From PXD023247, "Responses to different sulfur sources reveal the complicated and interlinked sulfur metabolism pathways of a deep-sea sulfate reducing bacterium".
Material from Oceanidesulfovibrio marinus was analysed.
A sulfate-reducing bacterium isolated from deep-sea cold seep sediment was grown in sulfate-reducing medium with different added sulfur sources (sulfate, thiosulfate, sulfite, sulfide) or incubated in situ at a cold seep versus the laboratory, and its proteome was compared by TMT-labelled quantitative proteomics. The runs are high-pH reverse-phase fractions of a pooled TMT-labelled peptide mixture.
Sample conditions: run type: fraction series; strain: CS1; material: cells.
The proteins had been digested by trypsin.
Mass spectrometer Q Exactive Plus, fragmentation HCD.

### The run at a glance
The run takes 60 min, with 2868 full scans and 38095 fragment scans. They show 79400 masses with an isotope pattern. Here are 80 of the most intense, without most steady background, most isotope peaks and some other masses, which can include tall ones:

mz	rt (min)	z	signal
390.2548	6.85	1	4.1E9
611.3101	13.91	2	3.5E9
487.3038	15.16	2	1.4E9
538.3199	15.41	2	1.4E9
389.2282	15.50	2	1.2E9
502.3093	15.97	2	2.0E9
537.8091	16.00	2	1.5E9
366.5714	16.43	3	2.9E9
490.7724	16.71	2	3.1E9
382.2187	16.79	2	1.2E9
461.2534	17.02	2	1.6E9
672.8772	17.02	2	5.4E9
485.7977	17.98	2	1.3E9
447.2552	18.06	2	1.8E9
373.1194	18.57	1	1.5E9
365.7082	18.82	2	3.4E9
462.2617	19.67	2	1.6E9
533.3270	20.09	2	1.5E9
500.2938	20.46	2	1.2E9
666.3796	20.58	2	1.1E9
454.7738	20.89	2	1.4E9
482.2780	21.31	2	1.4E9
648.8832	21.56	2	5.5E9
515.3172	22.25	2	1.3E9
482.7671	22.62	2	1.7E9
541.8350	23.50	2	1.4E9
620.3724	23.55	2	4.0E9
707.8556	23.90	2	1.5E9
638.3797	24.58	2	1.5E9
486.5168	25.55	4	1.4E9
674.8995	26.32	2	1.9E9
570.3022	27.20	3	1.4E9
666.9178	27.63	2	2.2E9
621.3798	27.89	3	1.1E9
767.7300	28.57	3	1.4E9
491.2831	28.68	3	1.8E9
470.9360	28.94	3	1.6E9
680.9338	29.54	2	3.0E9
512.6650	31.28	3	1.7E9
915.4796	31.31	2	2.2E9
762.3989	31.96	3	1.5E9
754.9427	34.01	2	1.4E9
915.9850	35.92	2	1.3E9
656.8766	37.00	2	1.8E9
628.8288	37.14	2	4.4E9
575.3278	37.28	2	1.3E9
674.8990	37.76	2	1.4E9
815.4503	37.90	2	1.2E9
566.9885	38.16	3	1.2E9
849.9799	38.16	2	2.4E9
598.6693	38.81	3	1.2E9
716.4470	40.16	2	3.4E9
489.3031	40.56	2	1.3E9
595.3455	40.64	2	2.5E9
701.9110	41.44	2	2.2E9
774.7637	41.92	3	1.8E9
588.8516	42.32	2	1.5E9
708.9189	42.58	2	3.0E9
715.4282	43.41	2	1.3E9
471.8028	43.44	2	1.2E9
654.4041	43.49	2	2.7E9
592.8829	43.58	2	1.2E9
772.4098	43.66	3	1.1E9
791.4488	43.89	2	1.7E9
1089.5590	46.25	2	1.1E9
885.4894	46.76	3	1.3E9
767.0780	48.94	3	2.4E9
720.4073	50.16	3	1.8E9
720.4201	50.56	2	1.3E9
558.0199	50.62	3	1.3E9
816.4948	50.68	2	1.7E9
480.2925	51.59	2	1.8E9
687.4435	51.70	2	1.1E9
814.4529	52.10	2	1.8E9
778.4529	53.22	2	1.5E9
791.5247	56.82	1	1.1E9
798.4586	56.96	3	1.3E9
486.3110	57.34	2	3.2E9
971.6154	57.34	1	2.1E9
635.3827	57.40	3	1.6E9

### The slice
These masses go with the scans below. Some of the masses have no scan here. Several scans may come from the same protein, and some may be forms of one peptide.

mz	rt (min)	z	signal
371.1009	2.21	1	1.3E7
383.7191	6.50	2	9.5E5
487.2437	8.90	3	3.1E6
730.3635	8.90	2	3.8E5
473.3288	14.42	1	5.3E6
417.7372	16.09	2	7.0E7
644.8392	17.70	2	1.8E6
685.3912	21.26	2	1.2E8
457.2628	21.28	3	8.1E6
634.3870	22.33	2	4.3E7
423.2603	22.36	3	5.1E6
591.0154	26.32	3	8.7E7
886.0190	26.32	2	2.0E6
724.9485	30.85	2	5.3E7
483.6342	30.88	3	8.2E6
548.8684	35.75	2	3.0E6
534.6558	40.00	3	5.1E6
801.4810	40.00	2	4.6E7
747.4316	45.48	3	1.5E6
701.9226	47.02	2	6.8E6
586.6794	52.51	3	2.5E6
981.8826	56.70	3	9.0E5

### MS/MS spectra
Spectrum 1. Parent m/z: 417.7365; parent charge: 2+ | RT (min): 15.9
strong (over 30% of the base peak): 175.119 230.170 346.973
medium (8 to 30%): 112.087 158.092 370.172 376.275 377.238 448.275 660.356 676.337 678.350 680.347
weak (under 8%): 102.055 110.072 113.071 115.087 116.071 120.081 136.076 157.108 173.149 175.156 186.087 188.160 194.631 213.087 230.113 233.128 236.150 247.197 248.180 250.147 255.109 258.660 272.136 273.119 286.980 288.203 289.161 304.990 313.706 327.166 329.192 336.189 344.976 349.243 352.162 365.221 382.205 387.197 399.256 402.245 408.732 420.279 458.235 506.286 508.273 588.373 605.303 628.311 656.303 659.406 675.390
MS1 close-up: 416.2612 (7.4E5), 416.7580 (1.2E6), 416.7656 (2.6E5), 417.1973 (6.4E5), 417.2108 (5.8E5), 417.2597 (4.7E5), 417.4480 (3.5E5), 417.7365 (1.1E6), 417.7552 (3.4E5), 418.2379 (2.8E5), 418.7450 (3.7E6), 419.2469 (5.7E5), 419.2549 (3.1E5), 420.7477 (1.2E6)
Match: no reliable match

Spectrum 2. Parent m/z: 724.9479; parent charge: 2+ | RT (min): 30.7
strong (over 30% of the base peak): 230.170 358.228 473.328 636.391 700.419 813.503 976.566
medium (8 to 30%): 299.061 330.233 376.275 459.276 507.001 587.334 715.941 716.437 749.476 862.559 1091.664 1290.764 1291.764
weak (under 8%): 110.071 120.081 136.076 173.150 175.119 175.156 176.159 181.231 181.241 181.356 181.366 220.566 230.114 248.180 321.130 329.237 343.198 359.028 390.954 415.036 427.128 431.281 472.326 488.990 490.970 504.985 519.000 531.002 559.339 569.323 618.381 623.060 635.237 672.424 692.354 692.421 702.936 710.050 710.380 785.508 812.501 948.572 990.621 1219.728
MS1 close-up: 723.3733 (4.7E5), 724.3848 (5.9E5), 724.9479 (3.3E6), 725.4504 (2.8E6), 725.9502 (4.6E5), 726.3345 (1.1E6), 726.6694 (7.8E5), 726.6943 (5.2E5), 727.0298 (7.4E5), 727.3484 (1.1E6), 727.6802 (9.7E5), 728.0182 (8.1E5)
Match: (tmt)-QTQIIYPK(tmt)
Posterior probability: 0.99
Protein: tRNA (adenine(58)-N(1))-methyltransferase TrmI (DQK91_10115, A0A6P1ZGX2)
Assignments: 376.275 is y1; 473.328 is y2; 636.391 is y3; 749.476 is y4; 862.559 is y5; 990.621 is y6; 1091.664 is y7; 358.228 is b1; 459.276 is b2; 587.334 is b3; 700.419 is b4; 813.503 is b5; 976.566 is b6; 618.381 is y3-18; 569.323 is b3-18; 330.233 is a1; 431.281 is a2; 559.339 is a3; 672.424 is a4; 785.508 is a5; 948.572 is a6; 715.941 is parent-18^2; 716.437 is parent-17^2; 230.114 is TQ internal; 343.198 is TQI internal; 136.076 is Y immonium; 230.170 is whole tag

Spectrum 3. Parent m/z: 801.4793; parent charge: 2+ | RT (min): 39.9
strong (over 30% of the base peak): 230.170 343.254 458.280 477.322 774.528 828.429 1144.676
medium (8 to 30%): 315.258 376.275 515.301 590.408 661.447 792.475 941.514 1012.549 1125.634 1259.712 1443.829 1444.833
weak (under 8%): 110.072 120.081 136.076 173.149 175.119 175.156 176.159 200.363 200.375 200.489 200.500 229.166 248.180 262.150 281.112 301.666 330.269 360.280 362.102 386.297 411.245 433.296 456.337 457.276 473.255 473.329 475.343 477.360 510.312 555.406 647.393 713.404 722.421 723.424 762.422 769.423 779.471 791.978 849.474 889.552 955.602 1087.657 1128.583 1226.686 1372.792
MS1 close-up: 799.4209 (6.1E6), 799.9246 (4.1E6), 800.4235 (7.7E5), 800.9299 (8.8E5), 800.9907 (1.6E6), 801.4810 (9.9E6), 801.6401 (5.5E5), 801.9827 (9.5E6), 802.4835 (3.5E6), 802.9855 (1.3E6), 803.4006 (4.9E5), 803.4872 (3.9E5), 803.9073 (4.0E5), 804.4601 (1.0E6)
Match: (tmt)-LN(deam)GPTDIAITK(tmt)
Posterior probability: 0.99
Protein: Adenylosuccinate synthetase (purA, A0ABX6NJT5)
Assignments: 376.275 is y1; 477.322 is y2; 590.408 is y3; 661.447 is y4; 774.528 is y5; 889.552 is y6; 1087.657 is y8; 1144.676 is y9; 1259.712 is y10; 343.254 is b1; 458.280 is b2; 515.301 is b3; 713.404 is b5; 828.429 is b6; 941.514 is b7; 1012.549 is b8; 1125.634 is b9; 1226.686 is b10; 315.258 is a1; 792.475 is parent-18^2; 230.170 is whole tag

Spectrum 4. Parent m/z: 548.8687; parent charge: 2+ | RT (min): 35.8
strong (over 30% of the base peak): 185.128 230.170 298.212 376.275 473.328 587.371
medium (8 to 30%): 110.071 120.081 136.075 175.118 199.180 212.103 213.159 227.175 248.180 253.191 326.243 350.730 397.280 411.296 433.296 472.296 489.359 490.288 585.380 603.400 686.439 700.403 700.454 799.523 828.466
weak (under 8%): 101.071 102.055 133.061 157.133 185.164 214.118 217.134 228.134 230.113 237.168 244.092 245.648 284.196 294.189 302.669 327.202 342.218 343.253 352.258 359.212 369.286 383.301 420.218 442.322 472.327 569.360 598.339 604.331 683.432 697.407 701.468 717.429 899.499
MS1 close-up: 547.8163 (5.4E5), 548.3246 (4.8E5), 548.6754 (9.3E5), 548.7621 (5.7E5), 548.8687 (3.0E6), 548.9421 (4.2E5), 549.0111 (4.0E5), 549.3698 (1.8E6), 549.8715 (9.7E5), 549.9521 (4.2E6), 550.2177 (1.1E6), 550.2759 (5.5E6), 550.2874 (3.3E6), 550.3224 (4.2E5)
Match: LAILVNPK(tmt)
Posterior probability: 0.99
Protein: tRNA (adenine(58)-N(1))-methyltransferase TrmI (DQK91_10115, A0A6P1ZGX2)
Assignments: 376.275 is y1; 473.328 is y2; 587.371 is y3; 686.439 is y4; 799.523 is y5; 185.128 is b2; 298.212 is b3; 411.296 is b4; 569.360 is y3-18; 157.133 is a2; 383.301 is a4; 185.164 is LV-28 internal; 199.180 is IL-28 internal; 212.103 is NP internal; 213.159 is LV internal; 214.118 is VN internal; 227.175 is IL internal; 326.243 is ILV internal; 327.202 is LVN internal; 397.280 is AILV internal; 230.170 is whole tag

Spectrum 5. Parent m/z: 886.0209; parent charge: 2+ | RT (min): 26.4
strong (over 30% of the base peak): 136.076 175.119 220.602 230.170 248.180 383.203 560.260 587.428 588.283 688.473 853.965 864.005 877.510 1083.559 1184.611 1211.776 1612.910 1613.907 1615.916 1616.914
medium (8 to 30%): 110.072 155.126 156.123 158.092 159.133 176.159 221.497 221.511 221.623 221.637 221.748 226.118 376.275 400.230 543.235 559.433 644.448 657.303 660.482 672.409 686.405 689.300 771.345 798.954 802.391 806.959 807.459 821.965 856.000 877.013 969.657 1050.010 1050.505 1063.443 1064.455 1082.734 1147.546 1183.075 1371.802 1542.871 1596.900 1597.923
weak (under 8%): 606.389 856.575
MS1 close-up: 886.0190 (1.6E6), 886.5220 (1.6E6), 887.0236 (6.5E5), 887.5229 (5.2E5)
Match: (tmt)-K(tmt)TPALLEC(cam)PQR
Posterior probability: 0.99
Protein: Small ribosomal subunit protein uS12 (rpsL, A0A6P1ZIK1)
Assignments: 175.119 is y1; 400.230 is y3; 560.260 is y4; 689.300 is y5; 802.391 is y6; 1083.559 is y9; 1184.611 is y10; 587.428 is b1; 688.473 is b2; 856.575 is b4; 969.657 is b5; 1082.734 is b6; 1211.776 is b7; 606.389 is b7^2; 1371.802 is b8; 686.405 is b8^2; 1596.900 is b10; 798.954 is b10^2; 158.092 is y1-17; 383.203 is y3-17; 543.235 is y4-17; 559.433 is a1; 660.482 is a2; 877.013 is parent-18^2; 877.510 is parent-17^2; 226.118 is PQ internal; 230.170 is whole tag

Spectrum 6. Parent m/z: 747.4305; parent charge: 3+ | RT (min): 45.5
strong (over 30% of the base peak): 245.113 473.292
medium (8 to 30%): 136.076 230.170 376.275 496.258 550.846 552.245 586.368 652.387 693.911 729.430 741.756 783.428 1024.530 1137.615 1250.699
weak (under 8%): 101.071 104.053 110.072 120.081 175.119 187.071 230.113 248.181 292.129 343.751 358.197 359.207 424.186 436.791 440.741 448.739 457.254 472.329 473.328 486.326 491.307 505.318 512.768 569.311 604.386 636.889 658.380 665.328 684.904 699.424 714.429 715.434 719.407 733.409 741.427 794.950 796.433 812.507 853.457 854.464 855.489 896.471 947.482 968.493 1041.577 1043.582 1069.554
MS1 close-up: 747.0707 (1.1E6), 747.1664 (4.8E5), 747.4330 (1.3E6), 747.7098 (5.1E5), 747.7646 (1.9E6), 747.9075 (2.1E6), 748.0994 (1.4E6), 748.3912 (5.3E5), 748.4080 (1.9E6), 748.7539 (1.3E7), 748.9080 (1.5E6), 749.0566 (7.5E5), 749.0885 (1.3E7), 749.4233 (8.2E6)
Match: (tmt)-K(tmt)VWVEATNAMFEK(tmt)
Posterior probability: 0.99
Protein: RrF2 family transcriptional regulator (DQK91_01770, A0A6P1ZN03)
Assignments: 376.275 is y1; 505.318 is y2; 652.387 is y3; 783.428 is y4; 854.464 is y5; 1069.554 is y7; 343.751 is b2^2; 436.791 is b3^2; 486.326 is b4^2; 550.846 is b5^2; 586.368 is b6^2; 636.889 is b7^2; 693.911 is b8^2; 729.430 is b9^2; 794.950 is b10^2; 684.904 is b8-18^2; 741.427 is parent-18^3; 741.756 is parent-17^3; 104.053 is M immonium; 120.081 is F immonium; 230.170 is whole tag

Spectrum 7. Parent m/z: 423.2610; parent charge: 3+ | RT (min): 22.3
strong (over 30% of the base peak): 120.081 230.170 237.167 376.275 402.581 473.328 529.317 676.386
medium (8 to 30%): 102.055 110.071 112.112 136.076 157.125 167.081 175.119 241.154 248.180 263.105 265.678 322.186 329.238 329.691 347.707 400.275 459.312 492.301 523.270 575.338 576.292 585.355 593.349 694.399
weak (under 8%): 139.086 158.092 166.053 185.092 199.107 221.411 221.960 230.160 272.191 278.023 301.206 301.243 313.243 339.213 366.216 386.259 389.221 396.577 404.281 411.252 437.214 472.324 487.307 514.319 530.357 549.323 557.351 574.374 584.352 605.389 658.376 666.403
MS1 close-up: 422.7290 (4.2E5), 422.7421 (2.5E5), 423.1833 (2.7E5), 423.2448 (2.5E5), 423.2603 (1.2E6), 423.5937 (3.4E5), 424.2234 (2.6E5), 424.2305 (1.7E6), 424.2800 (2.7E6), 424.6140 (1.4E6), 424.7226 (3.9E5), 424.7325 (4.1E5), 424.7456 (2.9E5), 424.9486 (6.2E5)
Match: (tmt)-VYTTTPK(tmt)
Posterior probability: 0.99
Protein: Small ribosomal subunit protein uS12 (rpsL, A0A6P1ZIK1)
Assignments: 376.275 is y1; 473.328 is y2; 237.167 is y2^2; 574.374 is y3; 329.238 is b1; 492.301 is b2; 593.349 is b3; 694.399 is b4; 557.351 is y3-17; 575.338 is b3-18; 676.386 is b4-18; 301.243 is a1; 666.403 is a4; 199.107 is TP internal; 136.076 is Y immonium; 230.170 is whole tag

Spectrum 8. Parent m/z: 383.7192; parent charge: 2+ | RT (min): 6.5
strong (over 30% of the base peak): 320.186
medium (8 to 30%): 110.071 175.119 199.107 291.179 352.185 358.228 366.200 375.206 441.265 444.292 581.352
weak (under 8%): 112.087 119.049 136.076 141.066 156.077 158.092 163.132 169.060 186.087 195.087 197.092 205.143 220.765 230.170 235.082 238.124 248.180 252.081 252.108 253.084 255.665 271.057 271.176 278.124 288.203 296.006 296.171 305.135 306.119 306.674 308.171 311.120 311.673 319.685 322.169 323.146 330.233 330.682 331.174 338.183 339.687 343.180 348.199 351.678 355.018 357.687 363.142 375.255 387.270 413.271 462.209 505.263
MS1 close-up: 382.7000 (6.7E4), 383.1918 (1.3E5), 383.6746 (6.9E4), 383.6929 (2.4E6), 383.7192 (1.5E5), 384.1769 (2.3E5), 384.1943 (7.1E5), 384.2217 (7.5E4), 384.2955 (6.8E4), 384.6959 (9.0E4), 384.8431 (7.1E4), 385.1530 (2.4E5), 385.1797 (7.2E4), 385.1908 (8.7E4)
Match: ANHGVLR
Posterior probability: 0.99
Protein: 4-hydroxythreonine-4-phosphate dehydrogenase (E8L03_03245, A0ABX6NBN6)
Assignments: 175.119 is y1; 288.203 is y2; 387.270 is y3; 444.292 is y4; 581.352 is y5; 291.179 is y5^2; 348.199 is y6^2; 186.087 is b2; 323.146 is b3; 271.176 is y2-17; 339.687 is y6-17^2; 169.060 is b2-17; 305.135 is b3-18; 306.119 is b3-17; 363.142 is b4-17; 462.209 is b5-17; 158.092 is a2; 375.206 is parent-17^2; 110.071 is H immonium; 112.087 is R-17 immonium

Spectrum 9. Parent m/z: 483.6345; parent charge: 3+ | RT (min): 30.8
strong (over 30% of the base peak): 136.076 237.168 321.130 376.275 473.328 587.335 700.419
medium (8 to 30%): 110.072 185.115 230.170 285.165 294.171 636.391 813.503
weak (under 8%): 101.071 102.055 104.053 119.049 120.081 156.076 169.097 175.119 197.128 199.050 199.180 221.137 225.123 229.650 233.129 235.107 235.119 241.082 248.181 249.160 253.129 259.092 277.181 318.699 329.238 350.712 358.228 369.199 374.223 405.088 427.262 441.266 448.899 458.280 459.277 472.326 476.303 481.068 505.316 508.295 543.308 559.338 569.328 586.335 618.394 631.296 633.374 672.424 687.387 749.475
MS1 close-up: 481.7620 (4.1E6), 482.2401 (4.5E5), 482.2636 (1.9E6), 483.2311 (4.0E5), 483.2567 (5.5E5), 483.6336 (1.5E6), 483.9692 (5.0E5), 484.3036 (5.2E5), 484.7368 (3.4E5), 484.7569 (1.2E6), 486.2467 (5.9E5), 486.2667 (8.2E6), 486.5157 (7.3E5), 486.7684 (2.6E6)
Same neutral mass as scan 2, at another charge and at about the same time. Recurring here: that scan's b2, b3, b4, b5, y1, y2, y3 and y4.
Match: (tmt)-QTQIIYPK(tmt)
Posterior probability: 0.99
Protein: tRNA (adenine(58)-N(1))-methyltransferase TrmI (DQK91_10115, A0A6P1ZGX2)
Assignments: 376.275 is y1; 473.328 is y2; 237.168 is y2^2; 636.391 is y3; 318.699 is y3^2; 749.475 is y4; 358.228 is b1; 459.277 is b2; 587.335 is b3; 700.419 is b4; 813.503 is b5; 441.266 is b2-18; 569.328 is b3-18; 559.338 is a3; 672.424 is a4; 101.071 is Q immonium; 136.076 is Y immonium; 230.170 is whole tag

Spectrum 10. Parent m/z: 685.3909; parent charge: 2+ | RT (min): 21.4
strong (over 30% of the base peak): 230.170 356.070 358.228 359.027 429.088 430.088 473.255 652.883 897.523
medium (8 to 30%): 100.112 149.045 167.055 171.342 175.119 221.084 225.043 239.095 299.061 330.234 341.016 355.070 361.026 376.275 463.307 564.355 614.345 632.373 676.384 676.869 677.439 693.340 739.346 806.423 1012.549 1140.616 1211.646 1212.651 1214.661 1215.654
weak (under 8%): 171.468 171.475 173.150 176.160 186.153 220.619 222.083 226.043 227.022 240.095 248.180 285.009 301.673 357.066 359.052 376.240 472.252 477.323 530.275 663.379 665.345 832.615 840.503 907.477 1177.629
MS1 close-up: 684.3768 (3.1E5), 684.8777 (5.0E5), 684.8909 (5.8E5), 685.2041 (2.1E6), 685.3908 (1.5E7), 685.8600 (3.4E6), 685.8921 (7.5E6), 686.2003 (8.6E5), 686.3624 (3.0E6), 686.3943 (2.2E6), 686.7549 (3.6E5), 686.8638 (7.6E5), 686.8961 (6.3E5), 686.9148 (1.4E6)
Match: (tmt)-QDGYITSK(tmt)
Posterior probability: 0.99
Protein: RrF2 family transcriptional regulator (DQK91_01770, A0A6P1ZN03)
Assignments: 376.275 is y1; 463.307 is y2; 564.355 is y3; 677.439 is y4; 840.503 is y5; 897.523 is y6; 1012.549 is y7; 358.228 is b1; 473.255 is b2; 530.275 is b3; 693.340 is b4; 806.423 is b5; 907.477 is b6; 330.234 is a1; 665.345 is a4; 676.384 is parent-18^2; 676.869 is parent-17^2; 230.170 is whole tag

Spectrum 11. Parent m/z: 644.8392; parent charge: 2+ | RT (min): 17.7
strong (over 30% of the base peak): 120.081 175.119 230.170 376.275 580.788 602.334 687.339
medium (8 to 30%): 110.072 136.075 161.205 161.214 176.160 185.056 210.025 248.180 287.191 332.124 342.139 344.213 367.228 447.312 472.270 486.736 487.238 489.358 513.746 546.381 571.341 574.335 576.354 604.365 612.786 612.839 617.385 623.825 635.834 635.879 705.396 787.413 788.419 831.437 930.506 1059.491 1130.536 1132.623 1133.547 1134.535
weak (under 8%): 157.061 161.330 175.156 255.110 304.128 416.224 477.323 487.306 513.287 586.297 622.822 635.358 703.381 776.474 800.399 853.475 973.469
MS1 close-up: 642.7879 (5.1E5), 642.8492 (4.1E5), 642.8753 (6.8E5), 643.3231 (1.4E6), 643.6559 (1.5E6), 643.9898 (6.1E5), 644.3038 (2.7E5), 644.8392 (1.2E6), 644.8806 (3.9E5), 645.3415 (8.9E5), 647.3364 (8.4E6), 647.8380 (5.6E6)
Match: (tmt)-GSLDTAGVSD(-h2o)R
Posterior probability: 0.75
Not ruled out: (tmt)-GSLDTAGVS(-h2o)DR (0.15)
Protein: Small ribosomal subunit protein uS12 (rpsL, A0A6P1ZIK1)
Assignments (top candidate): 175.119 is y1; 586.297 is y6; 687.339 is y7; 287.191 is b1; 487.306 is b3; 602.334 is b4; 703.381 is b5; 831.437 is b7; 930.506 is b8; 255.110 is y2-17; 342.139 is y3-17; 574.335 is a4; 635.834 is parent-18^2; 230.170 is whole tag

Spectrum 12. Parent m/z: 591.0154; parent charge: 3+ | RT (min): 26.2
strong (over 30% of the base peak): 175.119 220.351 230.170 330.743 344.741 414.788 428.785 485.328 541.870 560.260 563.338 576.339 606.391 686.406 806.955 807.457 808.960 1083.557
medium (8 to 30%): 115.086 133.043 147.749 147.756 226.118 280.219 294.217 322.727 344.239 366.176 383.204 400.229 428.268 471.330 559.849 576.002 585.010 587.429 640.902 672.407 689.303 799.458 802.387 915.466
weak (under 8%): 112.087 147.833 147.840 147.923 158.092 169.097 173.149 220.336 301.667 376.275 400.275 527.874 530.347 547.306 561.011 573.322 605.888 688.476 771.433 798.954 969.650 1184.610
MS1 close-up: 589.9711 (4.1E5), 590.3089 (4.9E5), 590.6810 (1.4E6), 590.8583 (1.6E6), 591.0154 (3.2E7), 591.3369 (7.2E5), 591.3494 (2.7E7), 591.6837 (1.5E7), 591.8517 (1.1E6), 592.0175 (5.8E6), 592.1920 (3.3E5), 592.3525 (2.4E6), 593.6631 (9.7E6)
The same neutral mass as scan 5, at another charge and at about the same time. Shared peaks include that scan's b8^2, y1, y3, y4, y5, y6, y9 and y10.
Match: (tmt)-K(tmt)TPALLEC(cam)PQR
Posterior probability: 0.99
Protein: Small ribosomal subunit protein uS12 (rpsL, A0A6P1ZIK1)
Assignments: 175.119 is y1; 400.229 is y3; 560.260 is y4; 689.303 is y5; 802.387 is y6; 915.466 is y7; 1083.557 is y9; 1184.610 is y10; 587.429 is b1; 294.217 is b1^2; 688.476 is b2; 344.741 is b2^2; 428.785 is b4^2; 969.650 is b5; 485.328 is b5^2; 541.870 is b6^2; 606.391 is b7^2; 686.406 is b8^2; 158.092 is y1-17; 383.204 is y3-17; 585.010 is parent-18^3; 169.097 is PA internal; 226.118 is PQ internal; 112.087 is R-17 immonium; 133.043 is C(cam) immonium; 230.170 is whole tag

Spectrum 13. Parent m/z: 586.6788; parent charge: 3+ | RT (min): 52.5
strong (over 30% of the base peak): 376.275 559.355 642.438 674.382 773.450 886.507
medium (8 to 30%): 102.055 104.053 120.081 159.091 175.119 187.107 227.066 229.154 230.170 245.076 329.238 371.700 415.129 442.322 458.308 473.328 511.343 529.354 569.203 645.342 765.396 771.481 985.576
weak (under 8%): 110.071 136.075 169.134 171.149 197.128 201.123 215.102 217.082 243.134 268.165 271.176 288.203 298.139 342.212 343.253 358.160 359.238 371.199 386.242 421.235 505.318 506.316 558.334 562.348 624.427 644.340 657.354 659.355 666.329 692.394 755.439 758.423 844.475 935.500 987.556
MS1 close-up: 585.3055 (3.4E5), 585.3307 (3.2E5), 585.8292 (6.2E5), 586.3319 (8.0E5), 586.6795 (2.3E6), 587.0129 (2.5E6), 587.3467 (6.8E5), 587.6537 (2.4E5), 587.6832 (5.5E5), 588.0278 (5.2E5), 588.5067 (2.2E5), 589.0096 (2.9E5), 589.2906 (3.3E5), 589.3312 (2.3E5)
Match: none found

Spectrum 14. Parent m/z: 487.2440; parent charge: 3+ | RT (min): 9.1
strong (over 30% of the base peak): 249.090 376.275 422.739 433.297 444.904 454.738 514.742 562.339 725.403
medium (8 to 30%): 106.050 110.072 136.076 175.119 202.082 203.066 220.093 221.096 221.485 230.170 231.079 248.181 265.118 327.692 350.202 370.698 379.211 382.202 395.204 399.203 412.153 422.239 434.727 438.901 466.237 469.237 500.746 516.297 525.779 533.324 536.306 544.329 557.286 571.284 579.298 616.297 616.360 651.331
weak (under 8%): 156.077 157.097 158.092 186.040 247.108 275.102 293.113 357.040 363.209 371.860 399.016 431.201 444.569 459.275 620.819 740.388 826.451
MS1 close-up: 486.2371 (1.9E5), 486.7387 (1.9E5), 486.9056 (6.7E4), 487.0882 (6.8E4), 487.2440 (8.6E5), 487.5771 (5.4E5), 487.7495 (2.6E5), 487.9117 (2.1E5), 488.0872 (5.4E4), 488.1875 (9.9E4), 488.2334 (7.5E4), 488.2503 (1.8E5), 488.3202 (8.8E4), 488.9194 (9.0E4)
Match: (tmt)-AGSSAHQC(cam)LVNS
Posterior probability: 0.98
Protein: RrF2 family transcriptional regulator (DQK91_01770, A0A6P1ZN03)
Assignments: 106.050 is y1; 220.093 is y2; 740.388 is b6; 370.698 is b6^2; 434.727 is b7^2; 514.742 is b8^2; 571.284 is b9^2; 620.819 is b10^2; 202.082 is y2-18; 203.066 is y2-17; 110.072 is H immonium; 230.170 is whole tag

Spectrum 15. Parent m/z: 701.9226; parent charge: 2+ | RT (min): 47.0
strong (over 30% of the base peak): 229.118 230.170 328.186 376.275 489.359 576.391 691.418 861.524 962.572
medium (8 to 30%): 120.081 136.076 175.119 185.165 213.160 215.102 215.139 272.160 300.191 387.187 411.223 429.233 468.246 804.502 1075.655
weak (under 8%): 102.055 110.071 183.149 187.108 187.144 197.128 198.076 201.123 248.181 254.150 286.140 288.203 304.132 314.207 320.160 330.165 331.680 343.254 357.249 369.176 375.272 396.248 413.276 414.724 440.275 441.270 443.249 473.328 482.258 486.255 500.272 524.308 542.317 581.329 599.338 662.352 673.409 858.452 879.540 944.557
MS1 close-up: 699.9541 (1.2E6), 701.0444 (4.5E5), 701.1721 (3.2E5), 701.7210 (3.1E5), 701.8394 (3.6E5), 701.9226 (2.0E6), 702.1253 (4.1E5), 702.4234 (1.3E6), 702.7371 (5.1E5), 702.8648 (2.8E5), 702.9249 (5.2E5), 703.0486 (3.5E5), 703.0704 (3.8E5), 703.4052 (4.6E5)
Match: LDVLTGLDSIK(tmt)
Posterior probability: 0.99
Protein: Adenylosuccinate synthetase (purA, A0ABX6NJT5)
Assignments: 376.275 is y1; 489.359 is y2; 576.391 is y3; 691.418 is y4; 804.502 is y5; 861.524 is y6; 962.572 is y7; 1075.655 is y8; 229.118 is b2; 328.186 is b3; 441.270 is b4; 542.317 is b5; 599.338 is b6; 673.409 is y4-18; 944.557 is y7-18; 524.308 is b5-18; 581.329 is b6-18; 201.123 is a2; 300.191 is a3; 413.276 is a4; 185.165 is VL-28 internal; 187.108 is DV-28 internal; 187.144 is LT-28 internal; 197.128 is LT-18 internal; 213.160 is VL internal; 215.102 is DV internal; 215.139 is LT internal; 254.150 is LTG-18 internal; 272.160 is LTG internal; 286.140 is GLD internal; 314.207 is VLT internal; 387.187 is TGLD internal; 429.233 is DVLT internal; 230.170 is whole tag

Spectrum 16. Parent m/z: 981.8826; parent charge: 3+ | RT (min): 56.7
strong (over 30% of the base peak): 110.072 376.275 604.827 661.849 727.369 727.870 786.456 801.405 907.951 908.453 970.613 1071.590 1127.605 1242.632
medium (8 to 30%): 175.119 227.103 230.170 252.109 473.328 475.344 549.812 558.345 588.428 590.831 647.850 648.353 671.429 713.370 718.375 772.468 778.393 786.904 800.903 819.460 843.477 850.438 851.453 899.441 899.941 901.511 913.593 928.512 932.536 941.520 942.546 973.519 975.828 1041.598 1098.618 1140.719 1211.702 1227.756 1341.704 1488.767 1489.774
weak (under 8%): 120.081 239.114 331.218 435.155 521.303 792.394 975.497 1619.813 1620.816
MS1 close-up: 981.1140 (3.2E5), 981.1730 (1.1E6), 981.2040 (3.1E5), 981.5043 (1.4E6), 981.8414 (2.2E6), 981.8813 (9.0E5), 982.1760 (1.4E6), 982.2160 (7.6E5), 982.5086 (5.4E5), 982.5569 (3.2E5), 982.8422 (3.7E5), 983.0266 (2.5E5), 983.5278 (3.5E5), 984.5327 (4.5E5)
Match: (tmt)-M(ox)NNLPIIGITM(ox)GEASGIGPEVLVK(tmt)
Posterior probability: 0.99
Protein: 4-hydroxythreonine-4-phosphate dehydrogenase (E8L03_03245, A0ABX6NBN6)
Assignments: 376.275 is y1; 475.344 is y2; 588.428 is y3; 913.593 is y6; 970.613 is y7; 1140.719 is y9; 1227.756 is y10; 718.375 is b4; 928.512 is b6; 1041.598 is b7; 1098.618 is b8; 1211.702 is b9; 435.155 is TM(ox)GE internal; 230.170 is whole tag
Likely interfering peptide: (tmt)-TLNINGVEHNMFVDPEESLANVLR, 3+, precursor 980.84. Ions: 175.119 is y1; 558.345 is b3; 671.429 is b4; 772.468 is y7; 901.511 is y8; 1127.605 is y10; 1242.632 is y11; 1341.704 is y12; 1488.767 is y13; 1619.813 is y14

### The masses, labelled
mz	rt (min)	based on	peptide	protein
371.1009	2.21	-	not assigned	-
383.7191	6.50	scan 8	ANHGVLR	4-hydroxythreonine-4-phosphate dehydrogenase (A0ABX6NBN6)
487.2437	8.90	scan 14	(tmt)-AGSSAHQC(cam)LVNS	RrF2 family transcriptional regulator (A0A6P1ZN03)
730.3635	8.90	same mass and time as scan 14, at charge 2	(tmt)-AGSSAHQC(cam)LVNS	RrF2 family transcriptional regulator (A0A6P1ZN03)
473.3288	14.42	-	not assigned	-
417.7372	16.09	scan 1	not assigned	-
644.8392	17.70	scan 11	(tmt)-GSLDTAGVSD(-h2o)R (site uncertain)	rpsL
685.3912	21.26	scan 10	(tmt)-QDGYITSK(tmt)	RrF2 family transcriptional regulator (A0A6P1ZN03)
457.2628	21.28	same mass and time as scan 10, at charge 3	(tmt)-QDGYITSK(tmt)	RrF2 family transcriptional regulator (A0A6P1ZN03)
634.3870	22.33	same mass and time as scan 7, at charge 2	(tmt)-VYTTTPK(tmt)	rpsL
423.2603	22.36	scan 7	(tmt)-VYTTTPK(tmt)	rpsL
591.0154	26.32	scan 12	(tmt)-K(tmt)TPALLEC(cam)PQR	rpsL
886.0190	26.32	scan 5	(tmt)-K(tmt)TPALLEC(cam)PQR	rpsL
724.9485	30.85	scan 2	(tmt)-QTQIIYPK(tmt)	tRNA (adenine(58)-N(1))-methyltransferase TrmI (A0A6P1ZGX2)
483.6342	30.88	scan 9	(tmt)-QTQIIYPK(tmt)	tRNA (adenine(58)-N(1))-methyltransferase TrmI (A0A6P1ZGX2)
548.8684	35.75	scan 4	LAILVNPK(tmt)	tRNA (adenine(58)-N(1))-methyltransferase TrmI (A0A6P1ZGX2)
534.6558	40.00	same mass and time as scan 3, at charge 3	(tmt)-LN(deam)GPTDIAITK(tmt)	purA
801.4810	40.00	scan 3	(tmt)-LN(deam)GPTDIAITK(tmt)	purA
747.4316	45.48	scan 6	(tmt)-K(tmt)VWVEATNAMFEK(tmt)	RrF2 family transcriptional regulator (A0A6P1ZN03)
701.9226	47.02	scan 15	LDVLTGLDSIK(tmt)	purA
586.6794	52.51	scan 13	not assigned	-
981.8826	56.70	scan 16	(tmt)-M(ox)NNLPIIGITM(ox)GEASGIGPEVLVK(tmt)	4-hydroxythreonine-4-phosphate dehydrogenase (A0ABX6NBN6)

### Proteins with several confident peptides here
- Scans 2, 4 and 9: 2 peptides of tRNA (adenine(58)-N(1))-methyltransferase TrmI (DQK91_10115, A0A6P1ZGX2). These scans cover residues 9-16 and 76-83 of its 312 residues.
- Scans 3 and 15: 2 peptides of Adenylosuccinate synthetase (purA, A0ABX6NJT5). These scans cover residues 323-344 of its 427 residues.
- Scans 5, 7, 11 and 12: 3 peptides of Small ribosomal subunit protein uS12 (rpsL, A0A6P1ZIK1). These scans cover residues 20-30, 37-43 and 100-110 of its 123 residues.
- Scans 6, 10 and 14: 3 peptides of RrF2 family transcriptional regulator (DQK91_01770, A0A6P1ZN03). These scans cover residues 51-58, 109-121 and 137-148 of its 148 residues.
- Scans 8 and 16: 2 peptides of 4-hydroxythreonine-4-phosphate dehydrogenase (E8L03_03245, A0ABX6NBN6). These scans cover residues 1-24 and 313-319 of its 335 residues.